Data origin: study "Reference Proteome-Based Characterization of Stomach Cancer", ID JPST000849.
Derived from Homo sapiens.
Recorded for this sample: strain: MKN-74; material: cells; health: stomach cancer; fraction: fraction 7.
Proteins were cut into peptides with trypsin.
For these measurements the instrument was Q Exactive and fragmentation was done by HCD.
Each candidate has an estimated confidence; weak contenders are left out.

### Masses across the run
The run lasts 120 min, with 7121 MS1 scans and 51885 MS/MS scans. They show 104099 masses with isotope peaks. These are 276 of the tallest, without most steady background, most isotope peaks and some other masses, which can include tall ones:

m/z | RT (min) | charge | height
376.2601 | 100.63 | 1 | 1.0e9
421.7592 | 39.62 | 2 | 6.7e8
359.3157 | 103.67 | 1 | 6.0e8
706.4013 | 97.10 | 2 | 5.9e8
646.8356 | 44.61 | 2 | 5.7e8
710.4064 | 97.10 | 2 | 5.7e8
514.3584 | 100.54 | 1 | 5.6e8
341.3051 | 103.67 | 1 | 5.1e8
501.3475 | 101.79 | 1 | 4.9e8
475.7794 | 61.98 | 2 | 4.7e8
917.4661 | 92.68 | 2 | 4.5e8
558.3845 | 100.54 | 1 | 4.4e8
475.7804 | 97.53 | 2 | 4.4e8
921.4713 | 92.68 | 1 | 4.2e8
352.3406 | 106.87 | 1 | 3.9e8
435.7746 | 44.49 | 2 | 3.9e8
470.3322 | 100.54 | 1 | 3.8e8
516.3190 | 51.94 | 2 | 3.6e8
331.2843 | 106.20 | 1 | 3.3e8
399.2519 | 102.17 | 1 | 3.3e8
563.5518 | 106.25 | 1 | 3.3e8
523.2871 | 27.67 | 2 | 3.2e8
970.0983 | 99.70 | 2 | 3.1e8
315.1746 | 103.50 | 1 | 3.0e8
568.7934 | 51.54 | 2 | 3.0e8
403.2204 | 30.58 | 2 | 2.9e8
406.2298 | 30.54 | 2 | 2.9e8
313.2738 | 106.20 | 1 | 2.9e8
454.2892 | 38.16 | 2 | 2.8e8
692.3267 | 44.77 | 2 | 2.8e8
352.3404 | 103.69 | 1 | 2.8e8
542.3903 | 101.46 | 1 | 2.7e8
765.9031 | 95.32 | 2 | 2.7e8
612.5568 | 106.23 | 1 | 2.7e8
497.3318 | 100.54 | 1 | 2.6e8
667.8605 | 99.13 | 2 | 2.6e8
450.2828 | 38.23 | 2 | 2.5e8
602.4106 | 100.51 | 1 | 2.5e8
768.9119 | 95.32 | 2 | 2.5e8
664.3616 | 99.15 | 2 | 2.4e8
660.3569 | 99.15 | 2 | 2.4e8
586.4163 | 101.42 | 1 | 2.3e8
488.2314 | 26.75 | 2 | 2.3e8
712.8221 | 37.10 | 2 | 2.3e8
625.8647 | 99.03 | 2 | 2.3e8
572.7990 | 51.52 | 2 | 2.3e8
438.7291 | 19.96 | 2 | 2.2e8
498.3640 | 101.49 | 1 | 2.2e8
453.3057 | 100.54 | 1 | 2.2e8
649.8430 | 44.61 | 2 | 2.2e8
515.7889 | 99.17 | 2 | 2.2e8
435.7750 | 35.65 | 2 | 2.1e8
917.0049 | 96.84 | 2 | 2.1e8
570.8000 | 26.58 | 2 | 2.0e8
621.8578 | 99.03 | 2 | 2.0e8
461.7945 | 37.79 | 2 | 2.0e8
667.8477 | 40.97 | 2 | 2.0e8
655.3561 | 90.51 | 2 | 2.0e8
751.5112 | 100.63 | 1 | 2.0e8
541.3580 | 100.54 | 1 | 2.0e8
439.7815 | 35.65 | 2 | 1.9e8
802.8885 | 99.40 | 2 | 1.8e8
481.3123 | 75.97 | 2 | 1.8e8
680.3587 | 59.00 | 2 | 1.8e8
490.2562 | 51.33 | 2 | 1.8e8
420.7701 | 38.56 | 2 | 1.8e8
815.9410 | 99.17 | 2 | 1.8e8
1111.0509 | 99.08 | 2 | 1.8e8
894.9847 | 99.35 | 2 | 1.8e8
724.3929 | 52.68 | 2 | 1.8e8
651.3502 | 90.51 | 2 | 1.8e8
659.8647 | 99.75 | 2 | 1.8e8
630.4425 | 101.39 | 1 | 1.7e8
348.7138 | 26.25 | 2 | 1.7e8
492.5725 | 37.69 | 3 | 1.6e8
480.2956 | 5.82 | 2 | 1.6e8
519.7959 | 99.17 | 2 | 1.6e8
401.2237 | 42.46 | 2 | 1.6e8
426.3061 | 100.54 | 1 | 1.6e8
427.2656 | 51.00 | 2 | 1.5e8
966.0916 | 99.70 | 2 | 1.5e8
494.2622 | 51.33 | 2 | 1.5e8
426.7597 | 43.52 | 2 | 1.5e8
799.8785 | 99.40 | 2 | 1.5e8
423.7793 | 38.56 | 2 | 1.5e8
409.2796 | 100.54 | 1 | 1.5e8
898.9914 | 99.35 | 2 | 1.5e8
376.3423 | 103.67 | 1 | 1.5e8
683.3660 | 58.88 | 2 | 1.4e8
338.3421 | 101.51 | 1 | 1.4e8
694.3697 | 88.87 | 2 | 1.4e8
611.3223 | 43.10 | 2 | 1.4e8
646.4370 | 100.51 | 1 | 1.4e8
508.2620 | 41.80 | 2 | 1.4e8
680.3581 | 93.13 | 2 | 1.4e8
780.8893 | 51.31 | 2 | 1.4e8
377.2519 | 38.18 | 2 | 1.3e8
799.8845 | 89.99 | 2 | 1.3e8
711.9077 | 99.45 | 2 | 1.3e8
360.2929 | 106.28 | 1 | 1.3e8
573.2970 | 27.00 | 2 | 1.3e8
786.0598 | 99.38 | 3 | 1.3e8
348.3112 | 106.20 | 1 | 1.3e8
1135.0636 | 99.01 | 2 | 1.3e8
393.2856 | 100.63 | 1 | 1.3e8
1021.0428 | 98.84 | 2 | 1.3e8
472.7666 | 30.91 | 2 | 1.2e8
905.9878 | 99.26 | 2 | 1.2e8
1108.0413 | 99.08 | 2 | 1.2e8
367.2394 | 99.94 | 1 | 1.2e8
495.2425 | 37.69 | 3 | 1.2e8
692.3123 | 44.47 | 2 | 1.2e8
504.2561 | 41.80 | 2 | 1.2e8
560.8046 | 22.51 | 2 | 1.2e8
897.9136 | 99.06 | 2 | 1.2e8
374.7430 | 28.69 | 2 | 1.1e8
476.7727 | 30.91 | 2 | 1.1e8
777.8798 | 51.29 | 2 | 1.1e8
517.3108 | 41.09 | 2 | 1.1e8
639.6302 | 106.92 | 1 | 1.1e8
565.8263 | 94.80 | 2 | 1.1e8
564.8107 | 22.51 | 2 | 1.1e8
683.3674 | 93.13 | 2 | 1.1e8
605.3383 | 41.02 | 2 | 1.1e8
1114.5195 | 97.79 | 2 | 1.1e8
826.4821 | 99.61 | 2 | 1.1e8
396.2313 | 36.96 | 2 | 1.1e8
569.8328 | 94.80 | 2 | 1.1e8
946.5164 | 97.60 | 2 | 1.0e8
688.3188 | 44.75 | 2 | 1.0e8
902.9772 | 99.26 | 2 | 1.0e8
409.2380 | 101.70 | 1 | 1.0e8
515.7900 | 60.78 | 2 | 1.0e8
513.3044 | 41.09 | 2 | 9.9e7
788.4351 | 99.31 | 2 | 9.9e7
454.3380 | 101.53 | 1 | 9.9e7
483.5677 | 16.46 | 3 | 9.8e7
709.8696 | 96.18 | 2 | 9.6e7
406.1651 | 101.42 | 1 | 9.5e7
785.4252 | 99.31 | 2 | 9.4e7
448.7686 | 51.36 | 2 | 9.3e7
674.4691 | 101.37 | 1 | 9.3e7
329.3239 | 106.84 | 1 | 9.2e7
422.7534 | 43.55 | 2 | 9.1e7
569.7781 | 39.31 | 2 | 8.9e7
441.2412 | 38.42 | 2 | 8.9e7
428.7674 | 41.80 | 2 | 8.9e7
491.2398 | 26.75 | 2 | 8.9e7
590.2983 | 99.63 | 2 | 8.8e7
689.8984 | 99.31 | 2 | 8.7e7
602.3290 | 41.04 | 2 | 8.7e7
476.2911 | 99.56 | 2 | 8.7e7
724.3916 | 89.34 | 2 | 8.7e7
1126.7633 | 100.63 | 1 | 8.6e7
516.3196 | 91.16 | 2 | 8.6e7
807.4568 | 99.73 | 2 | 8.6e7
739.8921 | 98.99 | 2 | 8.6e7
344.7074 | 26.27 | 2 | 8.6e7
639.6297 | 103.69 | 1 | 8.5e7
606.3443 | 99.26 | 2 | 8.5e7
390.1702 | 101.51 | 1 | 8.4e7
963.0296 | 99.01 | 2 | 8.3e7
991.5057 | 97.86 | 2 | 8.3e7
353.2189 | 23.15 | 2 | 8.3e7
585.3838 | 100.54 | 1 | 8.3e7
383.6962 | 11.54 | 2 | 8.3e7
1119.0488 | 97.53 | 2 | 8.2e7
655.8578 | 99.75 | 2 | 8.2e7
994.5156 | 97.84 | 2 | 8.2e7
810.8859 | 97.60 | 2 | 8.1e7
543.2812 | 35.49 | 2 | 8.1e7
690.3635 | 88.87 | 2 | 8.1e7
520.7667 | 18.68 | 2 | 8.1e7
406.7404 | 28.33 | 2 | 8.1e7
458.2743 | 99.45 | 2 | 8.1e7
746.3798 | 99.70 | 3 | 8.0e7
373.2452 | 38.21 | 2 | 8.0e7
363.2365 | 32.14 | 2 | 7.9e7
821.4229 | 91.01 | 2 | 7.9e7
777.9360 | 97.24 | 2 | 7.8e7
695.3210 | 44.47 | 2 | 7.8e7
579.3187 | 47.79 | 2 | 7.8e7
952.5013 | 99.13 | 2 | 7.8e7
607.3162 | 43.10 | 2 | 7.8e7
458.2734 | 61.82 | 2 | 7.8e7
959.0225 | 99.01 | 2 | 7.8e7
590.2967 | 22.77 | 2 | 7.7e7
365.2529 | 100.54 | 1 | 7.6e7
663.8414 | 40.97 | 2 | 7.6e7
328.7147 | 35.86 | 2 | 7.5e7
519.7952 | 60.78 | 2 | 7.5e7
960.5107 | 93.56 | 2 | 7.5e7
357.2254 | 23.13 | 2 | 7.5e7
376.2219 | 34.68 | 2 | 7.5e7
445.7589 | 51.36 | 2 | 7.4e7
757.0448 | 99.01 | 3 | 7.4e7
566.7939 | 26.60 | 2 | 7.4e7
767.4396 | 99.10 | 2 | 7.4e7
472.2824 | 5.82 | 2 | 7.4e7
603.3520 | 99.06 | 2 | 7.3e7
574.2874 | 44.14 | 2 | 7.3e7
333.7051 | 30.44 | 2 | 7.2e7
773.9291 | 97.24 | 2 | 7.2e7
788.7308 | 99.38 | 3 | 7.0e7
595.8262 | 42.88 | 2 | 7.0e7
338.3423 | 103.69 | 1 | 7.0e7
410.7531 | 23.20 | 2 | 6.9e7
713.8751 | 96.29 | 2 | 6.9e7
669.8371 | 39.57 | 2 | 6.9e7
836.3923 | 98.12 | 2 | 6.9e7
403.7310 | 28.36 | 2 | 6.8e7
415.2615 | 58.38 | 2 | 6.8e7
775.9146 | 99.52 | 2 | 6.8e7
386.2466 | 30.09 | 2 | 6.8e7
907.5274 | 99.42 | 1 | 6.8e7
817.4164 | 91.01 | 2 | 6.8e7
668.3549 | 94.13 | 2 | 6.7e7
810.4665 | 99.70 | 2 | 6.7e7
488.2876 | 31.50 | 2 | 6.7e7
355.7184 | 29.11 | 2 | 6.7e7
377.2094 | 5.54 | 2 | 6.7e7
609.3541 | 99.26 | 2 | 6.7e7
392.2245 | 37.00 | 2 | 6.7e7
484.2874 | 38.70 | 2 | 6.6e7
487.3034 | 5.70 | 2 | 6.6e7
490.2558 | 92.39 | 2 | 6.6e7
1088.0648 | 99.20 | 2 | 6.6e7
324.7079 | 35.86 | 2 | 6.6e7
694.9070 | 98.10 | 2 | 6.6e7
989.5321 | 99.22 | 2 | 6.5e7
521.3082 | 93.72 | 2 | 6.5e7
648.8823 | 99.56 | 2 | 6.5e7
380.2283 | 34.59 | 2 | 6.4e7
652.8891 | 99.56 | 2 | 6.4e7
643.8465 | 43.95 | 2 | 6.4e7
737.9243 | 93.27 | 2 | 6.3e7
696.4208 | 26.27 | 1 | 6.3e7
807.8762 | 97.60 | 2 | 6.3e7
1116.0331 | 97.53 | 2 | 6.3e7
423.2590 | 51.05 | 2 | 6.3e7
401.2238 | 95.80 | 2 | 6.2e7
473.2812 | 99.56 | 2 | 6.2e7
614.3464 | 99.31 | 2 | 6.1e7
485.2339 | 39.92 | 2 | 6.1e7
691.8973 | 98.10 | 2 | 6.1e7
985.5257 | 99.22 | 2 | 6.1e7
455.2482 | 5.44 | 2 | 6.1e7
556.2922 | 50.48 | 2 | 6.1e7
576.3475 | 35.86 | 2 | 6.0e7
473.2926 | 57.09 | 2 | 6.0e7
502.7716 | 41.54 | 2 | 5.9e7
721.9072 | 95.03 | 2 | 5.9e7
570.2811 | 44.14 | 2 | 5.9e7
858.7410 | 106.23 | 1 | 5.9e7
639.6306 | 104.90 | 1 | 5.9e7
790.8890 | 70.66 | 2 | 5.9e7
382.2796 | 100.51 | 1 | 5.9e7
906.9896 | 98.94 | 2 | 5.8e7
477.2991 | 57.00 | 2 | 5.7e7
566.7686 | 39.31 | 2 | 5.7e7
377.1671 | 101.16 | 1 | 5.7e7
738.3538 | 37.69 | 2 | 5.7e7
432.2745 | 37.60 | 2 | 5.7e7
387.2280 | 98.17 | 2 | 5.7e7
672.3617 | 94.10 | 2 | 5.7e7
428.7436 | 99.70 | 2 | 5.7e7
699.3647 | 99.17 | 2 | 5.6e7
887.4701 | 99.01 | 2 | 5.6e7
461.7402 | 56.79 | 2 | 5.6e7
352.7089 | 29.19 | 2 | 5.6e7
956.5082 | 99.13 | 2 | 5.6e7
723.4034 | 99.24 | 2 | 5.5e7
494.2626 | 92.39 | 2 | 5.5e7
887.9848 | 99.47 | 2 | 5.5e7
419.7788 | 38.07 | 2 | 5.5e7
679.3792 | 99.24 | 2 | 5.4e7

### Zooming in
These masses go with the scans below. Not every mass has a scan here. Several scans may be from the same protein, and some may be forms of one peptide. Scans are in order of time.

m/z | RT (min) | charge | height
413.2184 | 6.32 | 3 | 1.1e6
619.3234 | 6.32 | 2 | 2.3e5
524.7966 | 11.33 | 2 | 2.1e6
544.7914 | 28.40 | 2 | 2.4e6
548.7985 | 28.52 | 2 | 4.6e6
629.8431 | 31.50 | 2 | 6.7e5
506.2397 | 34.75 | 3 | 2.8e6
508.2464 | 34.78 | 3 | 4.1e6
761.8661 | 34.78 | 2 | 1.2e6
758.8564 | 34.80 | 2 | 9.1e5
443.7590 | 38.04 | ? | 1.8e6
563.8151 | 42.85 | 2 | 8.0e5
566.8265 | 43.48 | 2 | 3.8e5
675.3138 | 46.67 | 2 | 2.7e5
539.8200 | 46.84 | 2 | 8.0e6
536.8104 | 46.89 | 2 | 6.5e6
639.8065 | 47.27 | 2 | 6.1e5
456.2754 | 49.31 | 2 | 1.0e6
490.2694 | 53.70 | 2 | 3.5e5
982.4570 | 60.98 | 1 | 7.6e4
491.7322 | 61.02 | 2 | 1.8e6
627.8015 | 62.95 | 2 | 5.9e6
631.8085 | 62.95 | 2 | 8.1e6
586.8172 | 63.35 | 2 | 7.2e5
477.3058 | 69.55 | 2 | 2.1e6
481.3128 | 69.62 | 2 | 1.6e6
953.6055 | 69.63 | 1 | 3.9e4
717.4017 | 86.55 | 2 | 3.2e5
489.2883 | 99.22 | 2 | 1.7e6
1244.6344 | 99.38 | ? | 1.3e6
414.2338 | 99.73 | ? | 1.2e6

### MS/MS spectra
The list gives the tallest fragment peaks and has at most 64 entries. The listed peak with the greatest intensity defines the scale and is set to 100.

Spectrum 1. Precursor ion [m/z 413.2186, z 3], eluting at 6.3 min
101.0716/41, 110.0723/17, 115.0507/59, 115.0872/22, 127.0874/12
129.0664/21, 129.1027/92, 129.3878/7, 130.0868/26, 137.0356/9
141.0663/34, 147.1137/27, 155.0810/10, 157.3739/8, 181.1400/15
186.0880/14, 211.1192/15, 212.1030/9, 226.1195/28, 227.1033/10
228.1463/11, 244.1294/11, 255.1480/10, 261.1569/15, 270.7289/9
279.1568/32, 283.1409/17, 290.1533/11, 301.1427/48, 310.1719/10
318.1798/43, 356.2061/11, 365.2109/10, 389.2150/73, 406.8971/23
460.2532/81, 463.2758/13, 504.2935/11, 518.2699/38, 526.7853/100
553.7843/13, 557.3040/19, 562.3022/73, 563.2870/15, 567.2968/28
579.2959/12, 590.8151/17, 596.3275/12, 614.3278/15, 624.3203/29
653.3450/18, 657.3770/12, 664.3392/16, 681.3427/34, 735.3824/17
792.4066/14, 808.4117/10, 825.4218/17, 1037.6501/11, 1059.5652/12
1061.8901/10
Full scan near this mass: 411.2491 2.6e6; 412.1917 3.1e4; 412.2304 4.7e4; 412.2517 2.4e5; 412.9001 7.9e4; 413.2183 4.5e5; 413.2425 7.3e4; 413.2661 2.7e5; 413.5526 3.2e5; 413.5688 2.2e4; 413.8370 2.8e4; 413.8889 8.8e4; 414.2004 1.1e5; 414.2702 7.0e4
Best candidate: GGAARPNGPAAGNK
Match probability: 99%
Matched peaks: 101.0716 [internal GA-CO], 115.0507 [b2+], 127.0874 [internal GP-CO], 129.0664 [internal GA], 129.1027 [y1-H2O+], 130.0868 [y1-NH3+], 147.1137 [y1+], 155.0810 [internal GP], 186.0880 [b3+], 212.1030 [internal PN], 226.1195 [internal GPA], 228.1463 [internal AR], 244.1294 [y2-NH3+], 261.1569 [y2+], 279.1568 [y6++], 318.1798 [y3+], 356.2061 [internal GAAR], 389.2150 [y4+], 460.2532 [y5+], 518.2699 [y11-NH3++], 526.7853 [y11++], 557.3040 [y6+], 562.3022 [y12++], 590.8151 [y13++], 596.3275 [a7+], 614.3278 [y7+], 624.3203 [b7+], 681.3427 [b8+], 825.4218 [y9+]

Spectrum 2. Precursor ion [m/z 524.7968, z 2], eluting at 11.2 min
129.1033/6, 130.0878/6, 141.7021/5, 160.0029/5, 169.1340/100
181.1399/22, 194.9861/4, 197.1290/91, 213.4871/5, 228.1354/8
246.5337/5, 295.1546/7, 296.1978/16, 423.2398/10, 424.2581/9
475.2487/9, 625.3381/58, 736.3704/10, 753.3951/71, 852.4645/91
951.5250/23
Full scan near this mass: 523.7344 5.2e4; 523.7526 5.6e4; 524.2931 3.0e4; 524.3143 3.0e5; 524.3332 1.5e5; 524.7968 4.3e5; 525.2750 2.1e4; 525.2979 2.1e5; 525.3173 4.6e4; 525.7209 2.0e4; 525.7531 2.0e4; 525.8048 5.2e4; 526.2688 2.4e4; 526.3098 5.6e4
Best candidate: PVVQIYSSR
Match probability: 90%
Matched peaks: 169.1340 [a2+], 197.1290 [b2+], 228.1354 [internal VQ], 296.1978 [b3+], 424.2581 [b4+], 625.3381 [y5+], 736.3704 [y6-NH3+], 753.3951 [y6+], 852.4645 [y7+], 951.5250 [y8+]

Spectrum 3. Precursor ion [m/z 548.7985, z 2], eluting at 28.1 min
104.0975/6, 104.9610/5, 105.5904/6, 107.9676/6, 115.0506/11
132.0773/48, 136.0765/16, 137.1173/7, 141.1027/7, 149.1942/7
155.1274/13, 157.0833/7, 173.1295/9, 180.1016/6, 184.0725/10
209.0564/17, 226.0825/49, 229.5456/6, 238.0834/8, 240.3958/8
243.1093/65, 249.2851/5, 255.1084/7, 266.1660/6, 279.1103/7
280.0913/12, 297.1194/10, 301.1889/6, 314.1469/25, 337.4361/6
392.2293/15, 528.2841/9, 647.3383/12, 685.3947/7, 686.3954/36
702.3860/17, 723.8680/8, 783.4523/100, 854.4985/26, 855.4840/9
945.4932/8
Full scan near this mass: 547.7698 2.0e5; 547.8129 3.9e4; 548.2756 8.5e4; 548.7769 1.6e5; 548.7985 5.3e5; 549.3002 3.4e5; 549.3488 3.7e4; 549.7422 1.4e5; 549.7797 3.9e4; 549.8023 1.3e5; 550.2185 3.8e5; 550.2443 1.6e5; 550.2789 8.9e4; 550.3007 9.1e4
Best candidate: NQAPPGLYTK(+8)
Match probability: 80%
Also possible: anything else 20%
Matched peaks: 136.0765 [imm(Y)], 137.1173 [y1-H2O+], 155.1274 [y1+], 226.0825 [b2-NH3+], 243.1093 [b2+], 297.1194 [b3-NH3+], 314.1469 [b3+], 392.2293 [y7++], 528.2841 [internal PPGLY], 686.3954 [y6+], 783.4523 [y7+]

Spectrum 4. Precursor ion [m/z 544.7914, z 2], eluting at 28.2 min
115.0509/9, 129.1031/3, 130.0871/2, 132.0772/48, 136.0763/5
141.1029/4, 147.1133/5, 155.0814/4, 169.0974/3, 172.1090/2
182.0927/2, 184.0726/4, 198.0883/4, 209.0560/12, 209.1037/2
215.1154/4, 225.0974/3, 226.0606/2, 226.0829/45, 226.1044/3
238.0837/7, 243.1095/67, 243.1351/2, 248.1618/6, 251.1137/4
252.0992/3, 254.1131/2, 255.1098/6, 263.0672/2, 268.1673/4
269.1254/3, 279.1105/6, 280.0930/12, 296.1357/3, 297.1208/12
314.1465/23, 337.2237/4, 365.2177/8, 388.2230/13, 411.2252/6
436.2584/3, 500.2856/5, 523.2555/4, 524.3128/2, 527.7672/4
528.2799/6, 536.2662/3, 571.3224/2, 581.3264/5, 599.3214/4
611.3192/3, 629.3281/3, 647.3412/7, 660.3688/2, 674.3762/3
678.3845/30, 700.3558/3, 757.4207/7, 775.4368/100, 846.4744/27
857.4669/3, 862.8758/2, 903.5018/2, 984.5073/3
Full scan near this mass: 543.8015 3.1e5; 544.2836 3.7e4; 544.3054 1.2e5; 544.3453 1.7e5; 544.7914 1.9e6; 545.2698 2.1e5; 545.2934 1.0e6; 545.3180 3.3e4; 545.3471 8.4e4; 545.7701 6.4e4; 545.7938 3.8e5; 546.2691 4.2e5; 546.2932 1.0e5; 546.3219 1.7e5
Best candidate: NQAPPGLYTK
Match probability: 99%
Matched peaks: 129.1031 [y1-H2O+], 130.0871 [y1-NH3+], 136.0763 [imm(Y)], 141.1029 [internal AP-CO], 147.1133 [y1+], 155.0814 [internal PG], 169.0974 [internal AP], 215.1154 [a2+], 225.0974 [b2-H2O+], 226.0829 [b2-NH3+], 243.1095 [b2+], 248.1618 [y2+], 268.1673 [internal PGL], 296.1357 [b3-H2O+], 297.1208 [b3-NH3+], 314.1465 [b3+], 365.2177 [internal PPGL], 388.2230 [y7++], 411.2252 [y3+], 524.3128 [y4+], 528.2799 [internal PPGLY], 581.3264 [y5+], 629.3281 [internal PPGLYT], 660.3688 [y6-H2O+], 678.3845 [y6+], 757.4207 [y7-H2O+], 775.4368 [y7+], 846.4744 [y8+]

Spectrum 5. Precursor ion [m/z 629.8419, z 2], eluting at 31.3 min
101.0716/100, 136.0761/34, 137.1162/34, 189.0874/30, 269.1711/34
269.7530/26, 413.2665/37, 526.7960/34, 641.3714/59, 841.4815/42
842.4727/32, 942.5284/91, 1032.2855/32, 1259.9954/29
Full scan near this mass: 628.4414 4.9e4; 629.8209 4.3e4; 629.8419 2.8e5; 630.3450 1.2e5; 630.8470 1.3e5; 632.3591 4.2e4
Best candidate: TSQTSLTASINK(+8)
Match probability: 90%
Matched peaks: 101.0716 [imm(Q)], 137.1162 [y1-H2O+], 189.0874 [b2+], 269.1711 [y2+], 526.7960 [y10-H2O++], 641.3714 [y6+], 841.4815 [y8+], 942.5284 [y9+]

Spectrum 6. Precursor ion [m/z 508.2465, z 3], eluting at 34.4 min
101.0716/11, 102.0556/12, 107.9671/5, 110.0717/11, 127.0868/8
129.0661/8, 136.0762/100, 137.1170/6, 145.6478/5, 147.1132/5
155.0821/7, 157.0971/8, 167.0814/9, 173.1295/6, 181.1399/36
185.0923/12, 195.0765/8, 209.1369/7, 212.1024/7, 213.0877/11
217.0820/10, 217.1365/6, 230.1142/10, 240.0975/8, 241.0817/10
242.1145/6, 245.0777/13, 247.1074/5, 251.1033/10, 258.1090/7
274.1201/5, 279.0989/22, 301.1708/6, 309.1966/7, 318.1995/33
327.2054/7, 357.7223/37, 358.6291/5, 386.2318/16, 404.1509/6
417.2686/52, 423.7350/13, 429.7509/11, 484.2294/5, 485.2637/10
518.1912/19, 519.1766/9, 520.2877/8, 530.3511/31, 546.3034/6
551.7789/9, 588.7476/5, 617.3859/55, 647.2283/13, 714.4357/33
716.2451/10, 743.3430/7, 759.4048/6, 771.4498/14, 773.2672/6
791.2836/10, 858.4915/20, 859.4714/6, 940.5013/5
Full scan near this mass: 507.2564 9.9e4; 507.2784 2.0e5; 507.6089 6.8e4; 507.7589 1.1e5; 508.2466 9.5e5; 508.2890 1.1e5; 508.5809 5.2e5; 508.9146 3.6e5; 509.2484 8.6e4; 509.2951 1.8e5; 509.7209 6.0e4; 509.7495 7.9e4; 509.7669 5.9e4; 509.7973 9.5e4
Best candidate: QEYDESGPSIVHR(+6)
Match probability: 99%
Matched peaks: 101.0716 [a1+], 102.0556 [imm(E)], 110.0717 [imm(H)], 127.0868 [internal GP-CO], 136.0762 [imm(Y)], 155.0821 [internal GP], 157.0971 [internal PS-CO], 167.0814 [internal PS-H2O], 181.1399 [y1+], 185.0923 [internal PS], 209.1369 [y3++], 217.0820 [internal ES], 230.1142 [a2+], 240.0975 [b2-H2O+], 241.0817 [b2-NH3+], 242.1145 [internal SGP], 245.0777 [internal DE], 251.1033 [internal YD-CO], 258.1090 [b2+], 279.0989 [internal YD], 301.1708 [y2-NH3+], 309.1966 [y5++], 318.1995 [y2+], 357.7223 [y6++], 386.2318 [y7++], 404.1509 [b3-NH3+], 417.2686 [y3+], 429.7509 [y8++], 485.2637 [y9-H2O++], 518.1912 [b4-H2O+], 519.1766 [b4-NH3+], 530.3511 [y4+], 551.7789 [y10++], 617.3859 [y5+], 647.2283 [b5-H2O+], 714.4357 [y6+], 771.4498 [y7+], 791.2836 [b7-H2O+], 858.4915 [y8+]

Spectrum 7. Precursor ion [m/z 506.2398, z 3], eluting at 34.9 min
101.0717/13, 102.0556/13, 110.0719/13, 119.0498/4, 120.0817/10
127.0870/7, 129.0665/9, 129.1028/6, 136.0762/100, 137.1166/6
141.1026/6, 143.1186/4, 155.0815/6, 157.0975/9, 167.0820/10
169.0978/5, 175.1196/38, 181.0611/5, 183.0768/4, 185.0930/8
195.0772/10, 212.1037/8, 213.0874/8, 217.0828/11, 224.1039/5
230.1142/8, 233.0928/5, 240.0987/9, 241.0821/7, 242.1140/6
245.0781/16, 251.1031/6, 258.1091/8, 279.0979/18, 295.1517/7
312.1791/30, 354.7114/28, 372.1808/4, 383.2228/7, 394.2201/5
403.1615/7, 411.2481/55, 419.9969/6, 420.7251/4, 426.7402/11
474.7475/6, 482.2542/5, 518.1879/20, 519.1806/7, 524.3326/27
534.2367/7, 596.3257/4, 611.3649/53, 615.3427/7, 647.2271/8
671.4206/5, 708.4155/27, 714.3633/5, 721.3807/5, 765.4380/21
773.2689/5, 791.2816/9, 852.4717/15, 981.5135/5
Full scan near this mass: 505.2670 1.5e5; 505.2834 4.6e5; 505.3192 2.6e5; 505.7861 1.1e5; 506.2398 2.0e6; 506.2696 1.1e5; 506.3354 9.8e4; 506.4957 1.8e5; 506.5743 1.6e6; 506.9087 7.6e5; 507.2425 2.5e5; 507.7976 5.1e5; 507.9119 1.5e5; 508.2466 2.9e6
Relative to scan 6, the neutral mass is about 6.02 Da lighter. The peaks in common include that scan's b2+. Moved by the same mass: scan 6's y1+ to 175.1196, y2+ to 312.1791, y3+ to 411.2481, y4+ to 524.3326, y5+ to 611.3649.
Best candidate: QEYDESGPSIVHR
Match probability: 99%
Matched peaks: 101.0717 [a1+], 102.0556 [imm(E)], 110.0719 [imm(H)], 127.0870 [internal GP-CO], 136.0762 [imm(Y)], 155.0815 [internal GP], 157.0975 [internal PS-CO], 167.0820 [internal PS-H2O], 175.1196 [y1+], 185.0930 [internal PS], 217.0828 [internal ES], 224.1039 [internal SGP-H2O], 230.1142 [a2+], 240.0987 [b2-H2O+], 241.0821 [b2-NH3+], 242.1140 [internal SGP], 245.0781 [internal DE], 251.1031 [internal YD-CO], 258.1091 [b2+], 279.0979 [internal YD], 295.1517 [y2-NH3+], 312.1791 [y2+], 354.7114 [y6++], 383.2228 [y7++], 394.2201 [y3-NH3+], 403.1615 [b3-H2O+], 411.2481 [y3+], 426.7402 [y8++], 482.2542 [y9-H2O++], 518.1879 [b4-H2O+], 524.3326 [y4+], 611.3649 [y5+], 647.2271 [b5-H2O+], 708.4155 [y6+], 765.4380 [y7+], 791.2816 [b7-H2O+], 852.4717 [y8+], 981.5135 [y9+]

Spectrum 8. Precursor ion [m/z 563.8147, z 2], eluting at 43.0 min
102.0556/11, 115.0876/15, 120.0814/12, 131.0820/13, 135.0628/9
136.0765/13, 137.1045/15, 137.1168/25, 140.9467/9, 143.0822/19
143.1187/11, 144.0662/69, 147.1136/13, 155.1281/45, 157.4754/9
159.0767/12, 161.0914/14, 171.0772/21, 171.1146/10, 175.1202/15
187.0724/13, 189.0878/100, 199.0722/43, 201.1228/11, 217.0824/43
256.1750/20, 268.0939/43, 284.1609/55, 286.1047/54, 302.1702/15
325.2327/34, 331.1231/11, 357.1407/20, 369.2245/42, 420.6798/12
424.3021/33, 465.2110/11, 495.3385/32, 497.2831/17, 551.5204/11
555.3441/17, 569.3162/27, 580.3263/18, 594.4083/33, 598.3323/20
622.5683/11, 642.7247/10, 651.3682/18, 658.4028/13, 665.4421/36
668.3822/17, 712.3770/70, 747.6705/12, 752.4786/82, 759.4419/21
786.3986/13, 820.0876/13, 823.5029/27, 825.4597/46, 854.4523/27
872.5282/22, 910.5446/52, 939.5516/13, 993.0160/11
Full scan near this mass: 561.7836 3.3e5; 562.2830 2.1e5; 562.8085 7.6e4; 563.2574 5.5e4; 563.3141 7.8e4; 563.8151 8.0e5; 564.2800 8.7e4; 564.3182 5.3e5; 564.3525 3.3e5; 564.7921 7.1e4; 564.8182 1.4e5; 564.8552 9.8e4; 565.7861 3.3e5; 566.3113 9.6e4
Best candidate: TSLLNTQPPR
Match probability: 99%
Matched peaks: 161.0914 [a2+], 171.0772 [b2-H2O+], 175.1202 [y1+], 189.0878 [b2+], 284.1609 [b3-H2O+], 302.1702 [b3+], 369.2245 [y3+], 497.2831 [y4+], 580.3263 [y5-H2O+], 598.3323 [y5+], 712.3770 [y6+], 825.4597 [y7+]

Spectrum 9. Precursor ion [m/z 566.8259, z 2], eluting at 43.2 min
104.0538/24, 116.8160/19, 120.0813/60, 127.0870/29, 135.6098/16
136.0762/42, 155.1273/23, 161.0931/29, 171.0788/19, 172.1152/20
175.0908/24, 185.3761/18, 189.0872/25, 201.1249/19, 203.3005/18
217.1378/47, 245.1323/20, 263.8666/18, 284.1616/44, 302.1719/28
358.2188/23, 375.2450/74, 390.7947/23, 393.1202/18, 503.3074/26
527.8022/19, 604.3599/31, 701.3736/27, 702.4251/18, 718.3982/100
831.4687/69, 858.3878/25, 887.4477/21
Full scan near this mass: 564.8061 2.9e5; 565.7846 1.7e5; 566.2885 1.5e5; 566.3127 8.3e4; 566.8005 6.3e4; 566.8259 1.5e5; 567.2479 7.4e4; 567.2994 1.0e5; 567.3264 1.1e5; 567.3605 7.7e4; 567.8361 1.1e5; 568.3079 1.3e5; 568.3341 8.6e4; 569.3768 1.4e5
Against scan 8, the neutral mass is about 6.02 Da heavier. Shared peaks include scan 8's b2+ and b3+. Shifted by that mass: scan 8's y3+ to 375.2450, y4+ to 503.3074, y5+ to 604.3599, y6+ to 718.3982, y7+ to 831.4687.
Best candidate: TSLLNTQPPR(+6)
Match probability: 99%
Matched peaks: 161.0931 [a2+], 171.0788 [b2-H2O+], 189.0872 [b2+], 201.1249 [internal SL], 284.1616 [b3-H2O+], 302.1719 [b3+], 358.2188 [y3-NH3+], 375.2450 [y3+], 503.3074 [y4+], 604.3599 [y5+], 701.3736 [y6-NH3+], 718.3982 [y6+], 831.4687 [y7+]

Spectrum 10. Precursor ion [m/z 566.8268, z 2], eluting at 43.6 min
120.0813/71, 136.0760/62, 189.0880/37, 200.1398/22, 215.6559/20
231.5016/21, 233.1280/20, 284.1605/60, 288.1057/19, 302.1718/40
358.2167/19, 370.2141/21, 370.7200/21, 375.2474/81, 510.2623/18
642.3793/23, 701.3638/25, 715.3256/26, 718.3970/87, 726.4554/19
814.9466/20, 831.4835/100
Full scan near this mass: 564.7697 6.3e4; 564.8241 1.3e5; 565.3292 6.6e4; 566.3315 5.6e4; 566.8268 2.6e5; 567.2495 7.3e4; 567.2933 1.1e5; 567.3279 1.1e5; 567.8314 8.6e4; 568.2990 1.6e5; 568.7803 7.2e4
Same precursor as scan 9 and at about the same time. Recurring here: that scan's b2+, b3+, y3+, y6+ and y7+.
Best candidate: TSLLNTQPPR(+6)
Match probability: 80%
Also possible: anything else 20%
Matched peaks: 189.0880 [b2+], 284.1605 [b3-H2O+], 302.1718 [b3+], 358.2167 [y3-NH3+], 375.2474 [y3+], 701.3638 [y6-NH3+], 718.3970 [y6+], 831.4835 [y7+]

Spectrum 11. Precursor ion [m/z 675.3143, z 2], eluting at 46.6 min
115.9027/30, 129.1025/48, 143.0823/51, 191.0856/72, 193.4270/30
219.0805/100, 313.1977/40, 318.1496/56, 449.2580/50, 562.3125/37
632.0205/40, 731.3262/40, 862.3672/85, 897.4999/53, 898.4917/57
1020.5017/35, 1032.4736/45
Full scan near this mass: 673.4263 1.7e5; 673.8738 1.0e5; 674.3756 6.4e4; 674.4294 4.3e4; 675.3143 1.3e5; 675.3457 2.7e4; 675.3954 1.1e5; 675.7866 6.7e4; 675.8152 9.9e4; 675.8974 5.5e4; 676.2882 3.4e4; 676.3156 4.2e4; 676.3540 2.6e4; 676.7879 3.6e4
Best candidate: SMVAVMDSDTTGK(+8)
Match probability: 85%
Also possible: anything else 15%
Matched peaks: 191.0856 [a2+], 219.0805 [b2+], 313.1977 [y3+], 318.1496 [b3+], 731.3262 [y7+], 862.3672 [y8+], 1032.4736 [y10+]

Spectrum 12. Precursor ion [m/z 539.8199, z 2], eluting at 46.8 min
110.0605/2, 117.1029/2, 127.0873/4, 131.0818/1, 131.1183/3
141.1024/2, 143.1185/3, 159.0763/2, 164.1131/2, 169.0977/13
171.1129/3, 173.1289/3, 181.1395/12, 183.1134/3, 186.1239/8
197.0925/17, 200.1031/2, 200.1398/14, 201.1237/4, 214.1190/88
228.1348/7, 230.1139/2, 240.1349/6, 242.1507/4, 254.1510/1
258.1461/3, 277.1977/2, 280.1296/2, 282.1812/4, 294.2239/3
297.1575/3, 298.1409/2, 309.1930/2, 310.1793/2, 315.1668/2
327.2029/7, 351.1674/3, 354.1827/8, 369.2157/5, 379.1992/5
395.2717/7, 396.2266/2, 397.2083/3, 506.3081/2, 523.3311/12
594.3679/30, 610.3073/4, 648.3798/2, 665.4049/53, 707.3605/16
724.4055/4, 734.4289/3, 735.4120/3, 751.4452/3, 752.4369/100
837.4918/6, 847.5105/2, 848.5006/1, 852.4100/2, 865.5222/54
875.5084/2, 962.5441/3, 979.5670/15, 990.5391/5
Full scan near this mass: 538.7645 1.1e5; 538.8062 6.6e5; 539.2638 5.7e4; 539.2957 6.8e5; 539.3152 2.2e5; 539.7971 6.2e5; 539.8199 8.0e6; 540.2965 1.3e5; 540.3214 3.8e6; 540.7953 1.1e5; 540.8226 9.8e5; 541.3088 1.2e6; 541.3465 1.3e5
Best candidate: VNLSAAQTLR(+6)
Match probability: 99%
Matched peaks: 131.0818 [internal SA-CO], 159.0763 [internal SA], 164.1131 [y1-NH3+], 173.1289 [internal LS-CO], 181.1395 [y1+], 183.1134 [internal LS-H2O], 186.1239 [a2+], 197.0925 [b2-NH3+], 200.1031 [internal AQ], 200.1398 [internal NL-CO], 201.1237 [internal LS], 214.1190 [b2+], 228.1348 [internal NL], 230.1139 [internal QT], 277.1977 [y2-NH3+], 294.2239 [y2+], 297.1575 [internal NLS-H2O], 309.1930 [b3-H2O+], 310.1793 [b3-NH3+], 315.1668 [internal NLS], 327.2029 [b3+], 395.2717 [y3+], 396.2266 [b4-H2O+], 397.2083 [b4-NH3+], 506.3081 [y4-NH3+], 523.3311 [y4+], 594.3679 [y5+], 648.3798 [y6-NH3+], 665.4049 [y6+], 734.4289 [y7-H2O+], 735.4120 [y7-NH3+], 752.4369 [y7+], 847.5105 [y8-H2O+], 848.5006 [y8-NH3+], 865.5222 [y8+], 962.5441 [y9-NH3+], 979.5670 [y9+]

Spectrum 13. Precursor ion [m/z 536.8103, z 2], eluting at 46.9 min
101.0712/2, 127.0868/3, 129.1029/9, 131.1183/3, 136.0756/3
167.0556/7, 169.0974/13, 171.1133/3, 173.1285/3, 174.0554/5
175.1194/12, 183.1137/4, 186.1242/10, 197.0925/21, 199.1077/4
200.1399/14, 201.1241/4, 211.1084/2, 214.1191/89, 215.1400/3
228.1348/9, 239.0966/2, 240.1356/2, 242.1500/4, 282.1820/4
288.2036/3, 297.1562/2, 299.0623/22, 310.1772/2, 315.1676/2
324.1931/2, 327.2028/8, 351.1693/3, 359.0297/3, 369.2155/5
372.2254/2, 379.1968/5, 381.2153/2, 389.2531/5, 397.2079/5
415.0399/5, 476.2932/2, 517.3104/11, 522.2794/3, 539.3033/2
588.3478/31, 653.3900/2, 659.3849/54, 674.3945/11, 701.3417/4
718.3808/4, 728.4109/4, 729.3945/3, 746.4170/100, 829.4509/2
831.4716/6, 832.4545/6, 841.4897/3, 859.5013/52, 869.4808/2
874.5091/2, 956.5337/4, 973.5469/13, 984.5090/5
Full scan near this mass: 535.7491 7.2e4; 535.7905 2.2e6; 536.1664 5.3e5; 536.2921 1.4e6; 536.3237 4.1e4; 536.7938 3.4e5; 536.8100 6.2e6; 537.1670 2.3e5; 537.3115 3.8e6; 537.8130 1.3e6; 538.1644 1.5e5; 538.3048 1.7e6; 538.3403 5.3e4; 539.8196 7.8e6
Relative to scan 12, the neutral mass is about 6.02 Da lighter. Recurring here: that scan's b2+ and b3+. Moved by the same mass: that scan's y1+ to 175.1194, y2+ to 288.2036, y3+ to 389.2531, y4+ to 517.3104, y5+ to 588.3478.
Best candidate: VNLSAAQTLR
Match probability: 99%
Matched peaks: 101.0712 [imm(Q)], 173.1285 [internal LS-CO], 175.1194 [y1+], 183.1137 [internal LS-H2O], 186.1242 [a2+], 197.0925 [b2-NH3+], 200.1399 [internal NL-CO], 201.1241 [internal LS], 214.1191 [b2+], 215.1400 [internal TL], 228.1348 [internal NL], 288.2036 [y2+], 297.1562 [internal NLS-H2O], 310.1772 [b3-NH3+], 315.1676 [internal NLS], 327.2028 [b3+], 372.2254 [y3-NH3+], 389.2531 [y3+], 397.2079 [b4-NH3+], 517.3104 [y4+], 588.3478 [y5+], 659.3849 [y6+], 728.4109 [y7-H2O+], 729.3945 [y7-NH3+], 746.4170 [y7+], 841.4897 [y8-H2O+], 859.5013 [y8+], 973.5469 [y9+]

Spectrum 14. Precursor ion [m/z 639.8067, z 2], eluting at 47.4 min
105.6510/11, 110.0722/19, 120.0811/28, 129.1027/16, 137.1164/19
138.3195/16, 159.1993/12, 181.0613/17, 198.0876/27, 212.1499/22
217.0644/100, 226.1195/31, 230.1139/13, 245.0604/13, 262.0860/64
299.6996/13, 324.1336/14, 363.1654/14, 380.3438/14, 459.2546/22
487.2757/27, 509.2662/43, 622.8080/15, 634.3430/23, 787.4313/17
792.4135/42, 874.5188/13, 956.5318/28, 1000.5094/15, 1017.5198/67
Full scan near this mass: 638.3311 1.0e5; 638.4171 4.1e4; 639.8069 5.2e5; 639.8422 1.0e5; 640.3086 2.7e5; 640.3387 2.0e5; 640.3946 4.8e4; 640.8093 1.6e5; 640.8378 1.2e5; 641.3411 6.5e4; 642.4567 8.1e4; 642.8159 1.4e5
Best candidate: M(ox)NPQSAFFQGK(+8)
Match probability: 99%
Matched peaks: 120.0811 [imm(F)], 137.1164 [y1-H2O+], 198.0876 [b2-CH4SO+], 212.1499 [y2+], 226.1195 [internal PQ], 245.0604 [b2-NH3+], 262.0860 [b2+], 487.2757 [y4+], 509.2662 [y9++], 634.3430 [y5+], 792.4135 [y7+], 1017.5198 [y9+]

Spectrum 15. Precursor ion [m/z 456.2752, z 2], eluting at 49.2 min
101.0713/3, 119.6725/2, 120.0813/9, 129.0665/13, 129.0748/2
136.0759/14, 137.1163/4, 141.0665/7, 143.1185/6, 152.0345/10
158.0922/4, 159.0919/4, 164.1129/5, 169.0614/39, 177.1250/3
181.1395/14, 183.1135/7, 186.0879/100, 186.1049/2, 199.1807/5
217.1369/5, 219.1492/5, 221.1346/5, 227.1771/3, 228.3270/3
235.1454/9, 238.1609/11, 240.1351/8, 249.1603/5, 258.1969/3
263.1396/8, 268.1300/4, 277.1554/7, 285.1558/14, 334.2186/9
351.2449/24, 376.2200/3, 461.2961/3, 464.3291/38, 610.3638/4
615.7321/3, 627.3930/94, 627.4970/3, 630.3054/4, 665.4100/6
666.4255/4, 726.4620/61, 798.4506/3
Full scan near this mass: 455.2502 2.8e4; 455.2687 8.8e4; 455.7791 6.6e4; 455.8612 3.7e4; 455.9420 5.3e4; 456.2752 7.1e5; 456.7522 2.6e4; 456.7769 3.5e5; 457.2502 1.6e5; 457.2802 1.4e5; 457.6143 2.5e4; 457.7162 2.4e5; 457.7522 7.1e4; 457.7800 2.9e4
Best candidate: GQVYILGR(+6)
Match probability: 99%
Matched peaks: 101.0713 [imm(Q)], 136.0759 [imm(Y)], 158.0922 [a2+], 164.1129 [y1-NH3+], 169.0614 [b2-NH3+], 181.1395 [y1+], 186.0879 [b2+], 199.1807 [internal IL-CO], 221.1346 [y2-NH3+], 227.1771 [internal IL], 235.1454 [internal VY-CO], 238.1609 [y2+], 249.1603 [internal YI-CO], 263.1396 [internal VY], 268.1300 [b3-NH3+], 277.1554 [internal YI], 285.1558 [b3+], 334.2186 [y3-NH3+], 351.2449 [y3+], 464.3291 [y4+], 610.3638 [y5-NH3+], 627.3930 [y5+], 726.4620 [y6+]

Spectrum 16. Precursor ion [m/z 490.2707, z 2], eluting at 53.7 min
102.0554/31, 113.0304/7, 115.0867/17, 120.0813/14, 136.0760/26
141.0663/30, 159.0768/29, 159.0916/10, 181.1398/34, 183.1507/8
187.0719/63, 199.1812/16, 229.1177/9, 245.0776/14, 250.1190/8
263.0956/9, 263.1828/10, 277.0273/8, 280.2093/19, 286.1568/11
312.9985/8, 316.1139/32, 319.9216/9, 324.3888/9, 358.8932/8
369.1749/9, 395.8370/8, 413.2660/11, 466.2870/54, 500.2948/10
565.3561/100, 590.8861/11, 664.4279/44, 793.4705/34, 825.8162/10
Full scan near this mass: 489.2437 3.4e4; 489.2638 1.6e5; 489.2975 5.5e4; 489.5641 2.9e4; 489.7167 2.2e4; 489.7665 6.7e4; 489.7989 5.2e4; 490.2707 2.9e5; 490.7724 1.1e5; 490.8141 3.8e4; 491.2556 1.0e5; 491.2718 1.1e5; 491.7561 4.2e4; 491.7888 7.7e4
Best candidate: ADEVVWVR(+6)
Match probability: 99%
Matched peaks: 102.0554 [imm(E)], 159.0768 [a2+], 159.0916 [imm(W)], 181.1398 [y1+], 187.0719 [b2+], 229.1177 [internal EV], 245.0776 [internal DE], 263.1828 [y2-NH3+], 280.2093 [y2+], 286.1568 [internal VW], 316.1139 [b3+], 466.2870 [y3+], 565.3561 [y4+], 664.4279 [y5+], 793.4705 [y6+]

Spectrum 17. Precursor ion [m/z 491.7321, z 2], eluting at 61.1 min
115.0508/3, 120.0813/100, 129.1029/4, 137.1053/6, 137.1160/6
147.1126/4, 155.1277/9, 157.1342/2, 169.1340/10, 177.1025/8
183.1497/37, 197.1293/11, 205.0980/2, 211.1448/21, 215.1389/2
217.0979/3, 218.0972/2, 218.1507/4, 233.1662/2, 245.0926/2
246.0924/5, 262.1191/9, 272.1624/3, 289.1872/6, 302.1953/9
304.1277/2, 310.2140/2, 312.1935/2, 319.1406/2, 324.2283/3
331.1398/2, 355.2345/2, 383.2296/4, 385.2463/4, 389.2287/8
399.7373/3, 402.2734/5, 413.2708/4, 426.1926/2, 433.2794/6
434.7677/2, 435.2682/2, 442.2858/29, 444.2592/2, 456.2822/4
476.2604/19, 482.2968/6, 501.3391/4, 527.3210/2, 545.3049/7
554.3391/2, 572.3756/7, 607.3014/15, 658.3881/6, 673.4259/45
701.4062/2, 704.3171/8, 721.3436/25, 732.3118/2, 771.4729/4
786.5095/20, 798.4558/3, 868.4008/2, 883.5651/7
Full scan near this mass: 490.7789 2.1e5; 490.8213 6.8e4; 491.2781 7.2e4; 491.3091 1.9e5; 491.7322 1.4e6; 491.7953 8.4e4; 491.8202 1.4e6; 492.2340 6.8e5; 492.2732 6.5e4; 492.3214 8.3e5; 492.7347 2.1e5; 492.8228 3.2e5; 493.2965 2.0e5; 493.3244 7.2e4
Best candidate: GGFNMSSFK(+8)
Match probability: 99%
Matched peaks: 115.0508 [b2+], 120.0813 [imm(F)], 137.1160 [y1-H2O+], 155.1277 [y1+], 262.1191 [b3+], 302.1953 [y2+], 319.1406 [internal GFN], 389.2287 [y3+], 426.1926 [y7-NH3++], 476.2604 [y4+], 607.3014 [y5+], 704.3171 [y6-NH3+], 721.3436 [y6+]

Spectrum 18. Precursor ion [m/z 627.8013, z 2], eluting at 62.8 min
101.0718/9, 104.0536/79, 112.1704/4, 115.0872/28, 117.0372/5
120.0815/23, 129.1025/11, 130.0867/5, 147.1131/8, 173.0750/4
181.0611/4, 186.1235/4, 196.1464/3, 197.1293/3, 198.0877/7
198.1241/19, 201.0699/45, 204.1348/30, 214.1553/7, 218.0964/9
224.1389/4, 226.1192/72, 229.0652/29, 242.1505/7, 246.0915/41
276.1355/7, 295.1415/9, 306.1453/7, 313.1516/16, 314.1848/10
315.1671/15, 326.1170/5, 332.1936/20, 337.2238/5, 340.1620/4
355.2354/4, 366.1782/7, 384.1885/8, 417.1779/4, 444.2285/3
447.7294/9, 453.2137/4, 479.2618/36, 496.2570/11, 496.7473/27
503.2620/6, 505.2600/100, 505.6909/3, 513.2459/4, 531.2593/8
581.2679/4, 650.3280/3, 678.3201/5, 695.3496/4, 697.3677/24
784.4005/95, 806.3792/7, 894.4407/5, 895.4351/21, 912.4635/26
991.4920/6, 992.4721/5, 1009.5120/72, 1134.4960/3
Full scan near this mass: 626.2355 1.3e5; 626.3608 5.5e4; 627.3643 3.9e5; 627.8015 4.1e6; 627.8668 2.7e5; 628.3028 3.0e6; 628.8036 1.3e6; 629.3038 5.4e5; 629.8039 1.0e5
Best candidate: MNPQSAFFQGK
Match probability: 99%
Matched peaks: 101.0718 [imm(Q)], 104.0536 [imm(M)], 120.0815 [imm(F)], 129.1025 [y1-H2O+], 130.0867 [y1-NH3+], 147.1131 [y1+], 186.1235 [y2-H2O+], 198.1241 [internal PQ-CO], 204.1348 [y2+], 218.0964 [a2+], 226.1192 [internal PQ], 229.0652 [b2-NH3+], 246.0915 [b2+], 276.1355 [internal FQ], 295.1415 [internal PQS-H2O], 306.1453 [internal SAF], 313.1516 [internal PQS], 314.1848 [y3-H2O+], 315.1671 [y3-NH3+], 326.1170 [b3-NH3+], 332.1936 [y3+], 340.1620 [internal NPQ], 384.1885 [y7-NH3++], 447.7294 [y8-H2O++], 453.2137 [internal SAFF], 479.2618 [y4+], 496.2570 [y9-H2O++], 496.7473 [y9-NH3++], 505.2600 [y9++], 531.2593 [internal PQSAF], 697.3677 [y6+], 784.4005 [y7+], 894.4407 [y8-H2O+], 895.4351 [y8-NH3+], 912.4635 [y8+], 1009.5120 [y9+]

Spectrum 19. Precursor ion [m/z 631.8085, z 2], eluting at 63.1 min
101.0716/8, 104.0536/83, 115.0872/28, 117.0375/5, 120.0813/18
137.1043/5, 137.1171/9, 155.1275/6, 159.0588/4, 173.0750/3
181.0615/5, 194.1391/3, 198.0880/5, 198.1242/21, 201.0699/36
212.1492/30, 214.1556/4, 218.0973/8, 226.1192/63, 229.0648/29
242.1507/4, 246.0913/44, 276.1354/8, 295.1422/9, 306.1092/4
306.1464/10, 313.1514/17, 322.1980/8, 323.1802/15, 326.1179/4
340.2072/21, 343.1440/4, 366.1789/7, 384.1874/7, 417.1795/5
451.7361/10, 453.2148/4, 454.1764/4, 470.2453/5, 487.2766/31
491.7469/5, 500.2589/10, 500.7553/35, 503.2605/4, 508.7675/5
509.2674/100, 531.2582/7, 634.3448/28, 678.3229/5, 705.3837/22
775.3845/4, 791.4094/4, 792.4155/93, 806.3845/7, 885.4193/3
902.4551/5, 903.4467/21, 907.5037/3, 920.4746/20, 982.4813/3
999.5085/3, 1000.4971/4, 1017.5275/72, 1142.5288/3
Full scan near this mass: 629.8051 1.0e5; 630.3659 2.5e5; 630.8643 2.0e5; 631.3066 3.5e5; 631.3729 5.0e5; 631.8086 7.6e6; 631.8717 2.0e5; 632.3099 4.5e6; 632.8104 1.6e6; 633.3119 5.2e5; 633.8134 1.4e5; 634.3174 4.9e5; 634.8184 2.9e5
Against scan 18, this peptide measures about 8.01 Da heavier. Recurring here: that scan's b2+. Moved by the same mass: that scan's y1+ to 155.1275, y2+ to 212.1492, y3+ to 340.2072, y4+ to 487.2766, y6+ to 705.3837.
Best candidate: MNPQSAFFQGK(+8)
Match probability: 99%
Matched peaks: 101.0716 [imm(Q)], 104.0536 [imm(M)], 120.0813 [imm(F)], 137.1171 [y1-H2O+], 155.1275 [y1+], 194.1391 [y2-H2O+], 198.1242 [internal PQ-CO], 212.1492 [y2+], 218.0973 [a2+], 226.1192 [internal PQ], 229.0648 [b2-NH3+], 246.0913 [b2+], 276.1354 [internal FQ], 295.1422 [internal PQS-H2O], 306.1464 [internal SAF], 313.1514 [internal PQS], 322.1980 [y3-H2O+], 323.1802 [y3-NH3+], 326.1179 [b3-NH3+], 340.2072 [y3+], 343.1440 [b3+], 384.1874 [internal PQSA], 451.7361 [y8-H2O++], 453.2148 [internal SAFF], 454.1764 [b4-NH3+], 470.2453 [y4-NH3+], 487.2766 [y4+], 500.2589 [y9-H2O++], 500.7553 [y9-NH3++], 509.2674 [y9++], 531.2582 [internal PQSAF], 634.3448 [y5+], 678.3229 [internal PQSAFF], 705.3837 [y6+], 775.3845 [y7-NH3+], 792.4155 [y7+], 903.4467 [y8-NH3+], 920.4746 [y8+], 999.5085 [y9-H2O+], 1000.4971 [y9-NH3+], 1017.5275 [y9+]

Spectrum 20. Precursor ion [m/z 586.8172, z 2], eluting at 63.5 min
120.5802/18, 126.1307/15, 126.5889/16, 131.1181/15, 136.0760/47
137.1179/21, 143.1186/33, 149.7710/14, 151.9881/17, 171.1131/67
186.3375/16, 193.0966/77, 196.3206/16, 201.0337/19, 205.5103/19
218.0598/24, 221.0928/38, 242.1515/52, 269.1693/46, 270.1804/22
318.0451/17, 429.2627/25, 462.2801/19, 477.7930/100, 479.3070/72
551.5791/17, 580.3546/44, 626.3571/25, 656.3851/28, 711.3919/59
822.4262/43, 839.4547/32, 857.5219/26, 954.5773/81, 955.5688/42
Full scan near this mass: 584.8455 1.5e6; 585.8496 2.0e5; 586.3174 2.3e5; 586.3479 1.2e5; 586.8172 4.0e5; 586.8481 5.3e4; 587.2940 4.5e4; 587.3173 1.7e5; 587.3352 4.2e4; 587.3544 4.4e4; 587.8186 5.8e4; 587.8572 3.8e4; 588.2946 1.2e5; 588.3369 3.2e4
Best candidate: GYIQMTPLNK(+8)
Match probability: 99%
Matched peaks: 136.0760 [imm(Y)], 137.1179 [y1-H2O+], 193.0966 [a2+], 221.0928 [b2+], 269.1693 [y2+], 462.2801 [y4-NH3+], 479.3070 [y4+], 580.3546 [y5+], 711.3919 [y6+], 822.4262 [y7-NH3+], 839.4547 [y7+]

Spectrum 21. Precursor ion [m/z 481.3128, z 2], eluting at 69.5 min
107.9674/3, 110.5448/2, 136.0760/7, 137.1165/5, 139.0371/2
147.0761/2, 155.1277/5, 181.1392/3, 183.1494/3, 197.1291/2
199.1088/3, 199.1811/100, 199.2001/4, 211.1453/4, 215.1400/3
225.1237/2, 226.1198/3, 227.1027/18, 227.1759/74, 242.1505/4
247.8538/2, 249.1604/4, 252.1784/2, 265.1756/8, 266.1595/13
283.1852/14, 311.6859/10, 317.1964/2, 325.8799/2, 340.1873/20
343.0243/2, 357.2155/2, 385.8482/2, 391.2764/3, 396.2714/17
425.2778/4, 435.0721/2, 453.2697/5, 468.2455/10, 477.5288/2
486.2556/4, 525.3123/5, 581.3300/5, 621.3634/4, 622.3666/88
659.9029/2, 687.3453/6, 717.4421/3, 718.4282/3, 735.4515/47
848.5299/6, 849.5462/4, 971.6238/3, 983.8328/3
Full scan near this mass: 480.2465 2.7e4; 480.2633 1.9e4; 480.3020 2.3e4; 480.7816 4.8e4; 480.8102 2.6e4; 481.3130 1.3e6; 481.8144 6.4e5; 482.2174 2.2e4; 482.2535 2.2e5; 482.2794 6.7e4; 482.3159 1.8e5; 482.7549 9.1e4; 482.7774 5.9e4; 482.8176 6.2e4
Best candidate: IIIPEIQK(+8)
Match probability: 99%
Matched peaks: 137.1165 [y1-H2O+], 155.1277 [y1+], 183.1494 [internal IP-CO], 199.1088 [internal PE-CO], 199.1811 [a2+], 211.1453 [internal IP], 227.1027 [internal PE], 227.1759 [b2+], 242.1505 [internal IQ], 265.1756 [y2-H2O+], 266.1595 [y2-NH3+], 283.1852 [y2+], 311.6859 [y5++], 340.1873 [internal IPE], 396.2714 [y3+], 453.2697 [internal IIPE], 468.2455 [internal PEIQ], 525.3123 [y4+], 622.3666 [y5+], 717.4421 [y6-H2O+], 718.4282 [y6-NH3+], 735.4515 [y6+], 848.5299 [y7+]

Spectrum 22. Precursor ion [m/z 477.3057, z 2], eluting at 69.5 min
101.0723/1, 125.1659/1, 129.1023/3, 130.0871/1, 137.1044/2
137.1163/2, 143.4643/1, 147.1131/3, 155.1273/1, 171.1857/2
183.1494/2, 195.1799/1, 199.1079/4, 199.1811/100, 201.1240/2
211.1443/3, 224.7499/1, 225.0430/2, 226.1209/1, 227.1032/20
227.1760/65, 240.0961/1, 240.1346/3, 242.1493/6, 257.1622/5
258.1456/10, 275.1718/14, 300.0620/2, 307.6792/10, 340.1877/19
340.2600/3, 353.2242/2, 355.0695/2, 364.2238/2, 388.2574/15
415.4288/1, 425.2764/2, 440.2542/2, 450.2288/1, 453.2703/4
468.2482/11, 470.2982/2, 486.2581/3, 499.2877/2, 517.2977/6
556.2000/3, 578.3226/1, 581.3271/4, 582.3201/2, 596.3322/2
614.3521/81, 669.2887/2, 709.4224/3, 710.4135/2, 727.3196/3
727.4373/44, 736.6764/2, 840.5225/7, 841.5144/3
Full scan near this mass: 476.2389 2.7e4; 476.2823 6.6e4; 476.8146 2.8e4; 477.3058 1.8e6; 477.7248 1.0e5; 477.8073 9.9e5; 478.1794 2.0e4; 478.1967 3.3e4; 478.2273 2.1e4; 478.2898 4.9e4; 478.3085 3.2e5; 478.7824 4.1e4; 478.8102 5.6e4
Against scan 21, the neutral mass is about 8.01 Da lighter. The peaks in common include that scan's b2+. Moved by the same mass: scan 21's y1+ to 147.1131, y2+ to 275.1718, y3+ to 388.2574, y4+ to 517.2977, y5+ to 614.3521.
Best candidate: IIIPEIQK
Match probability: 99%
Matched peaks: 101.0723 [imm(Q)], 129.1023 [y1-H2O+], 130.0871 [y1-NH3+], 147.1131 [y1+], 183.1494 [internal IP-CO], 199.1079 [internal PE-CO], 199.1811 [a2+], 211.1443 [internal IP], 227.1032 [internal PE], 227.1760 [b2+], 242.1493 [internal IQ], 257.1622 [y2-H2O+], 258.1456 [y2-NH3+], 275.1718 [y2+], 307.6792 [y5++], 340.1877 [internal IPE], 340.2600 [b3+], 364.2238 [y6++], 388.2574 [y3+], 453.2703 [internal IIPE], 468.2482 [internal PEIQ], 499.2877 [y4-H2O+], 517.2977 [y4+], 614.3521 [y5+], 709.4224 [y6-H2O+], 710.4135 [y6-NH3+], 727.4373 [y6+], 840.5225 [y7+]

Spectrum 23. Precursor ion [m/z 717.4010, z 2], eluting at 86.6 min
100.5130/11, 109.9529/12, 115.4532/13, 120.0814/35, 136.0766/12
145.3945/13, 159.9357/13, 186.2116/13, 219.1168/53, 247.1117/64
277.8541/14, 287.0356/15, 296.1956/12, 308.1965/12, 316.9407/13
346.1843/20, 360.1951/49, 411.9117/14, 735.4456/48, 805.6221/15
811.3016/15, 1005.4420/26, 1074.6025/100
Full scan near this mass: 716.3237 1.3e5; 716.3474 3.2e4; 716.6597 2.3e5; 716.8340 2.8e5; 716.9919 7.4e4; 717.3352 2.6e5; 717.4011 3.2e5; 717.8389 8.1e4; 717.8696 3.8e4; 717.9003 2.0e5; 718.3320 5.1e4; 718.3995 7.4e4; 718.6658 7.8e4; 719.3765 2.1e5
Best candidate: M(ox)VIPNQPPLTATK(+8)
Match probability: 70%
Also possible: anything else 30%
Matched peaks: 219.1168 [a2+], 247.1117 [b2+], 296.1956 [b3-CH4SO+], 308.1965 [internal PPL], 360.1951 [b3+], 735.4456 [y7+], 1074.6025 [y10+]

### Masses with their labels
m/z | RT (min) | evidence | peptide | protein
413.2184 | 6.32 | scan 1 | GGAARPNGPAAGNK | RAB5C
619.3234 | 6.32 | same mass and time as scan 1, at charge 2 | GGAARPNGPAAGNK | RAB5C
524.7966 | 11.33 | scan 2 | PVVQIYSSR | CLASP1
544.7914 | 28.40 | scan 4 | NQAPPGLYTK | ASS1
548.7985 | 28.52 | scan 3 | NQAPPGLYTK(+8) (uncertain) | ASS1, if the peptide is right
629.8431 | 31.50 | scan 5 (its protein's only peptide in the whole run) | TSQTSLTASINK(+8) | FAM169A (rests on one peptide)
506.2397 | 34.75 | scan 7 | QEYDESGPSIVHR | ACTG1 (or a close relative)
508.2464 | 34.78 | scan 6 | QEYDESGPSIVHR(+6) | ACTG1 (or a close relative)
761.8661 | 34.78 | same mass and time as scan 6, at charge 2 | QEYDESGPSIVHR(+6) | ACTG1 (or a close relative)
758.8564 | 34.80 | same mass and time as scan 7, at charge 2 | QEYDESGPSIVHR | ACTG1 (or a close relative)
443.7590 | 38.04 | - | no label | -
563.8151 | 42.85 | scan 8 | TSLLNTQPPR | CLASP1
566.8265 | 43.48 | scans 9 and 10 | TSLLNTQPPR(+6) | CLASP1
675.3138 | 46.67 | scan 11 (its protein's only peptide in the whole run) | SMVAVMDSDTTGK(+8) | CAPNS1 (rests on one peptide)
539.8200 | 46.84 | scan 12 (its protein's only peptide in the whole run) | VNLSAAQTLR(+6) | PDCD10 (rests on one peptide)
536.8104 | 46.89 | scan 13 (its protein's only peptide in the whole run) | VNLSAAQTLR | PDCD10 (rests on one peptide)
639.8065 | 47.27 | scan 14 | M(ox)NPQSAFFQGK(+8) | SCP2
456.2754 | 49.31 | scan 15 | GQVYILGR(+6) | ASS1
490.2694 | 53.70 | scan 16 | ADEVVWVR(+6) | DARS1
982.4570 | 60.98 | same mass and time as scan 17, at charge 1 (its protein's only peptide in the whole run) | GGFNMSSFK(+8) | LGALS2 (rests on one peptide)
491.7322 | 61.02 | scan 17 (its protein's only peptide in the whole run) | GGFNMSSFK(+8) | LGALS2 (rests on one peptide)
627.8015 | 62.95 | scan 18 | MNPQSAFFQGK | SCP2
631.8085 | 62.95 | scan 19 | MNPQSAFFQGK(+8) | SCP2
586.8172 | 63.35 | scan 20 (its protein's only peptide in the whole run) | GYIQMTPLNK(+8) | ABCC1 (rests on one peptide)
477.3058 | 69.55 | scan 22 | IIIPEIQK | CSE1L
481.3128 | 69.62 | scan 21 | IIIPEIQK(+8) | CSE1L
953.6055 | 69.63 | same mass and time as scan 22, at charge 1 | IIIPEIQK | CSE1L
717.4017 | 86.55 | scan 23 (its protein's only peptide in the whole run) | M(ox)VIPNQPPLTATK(+8) (uncertain) | LPP, if the peptide is right (rests on one peptide)
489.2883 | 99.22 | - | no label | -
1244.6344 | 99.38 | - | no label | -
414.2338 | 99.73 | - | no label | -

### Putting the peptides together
- Scans 2, 8 and 9: 2 peptides of CLIP-associating protein 1 (CLASP1, Q7Z460). These scans cover residues 310-318 and 1245-1254 of its 1538 residues. Scan 10 may belong here too.
- Scans 4 and 15: 2 peptides of Argininosuccinate synthase (ASS1, P00966). These scans cover residues 200-209 and 356-363 of its 412 residues. Scan 3 may belong here too.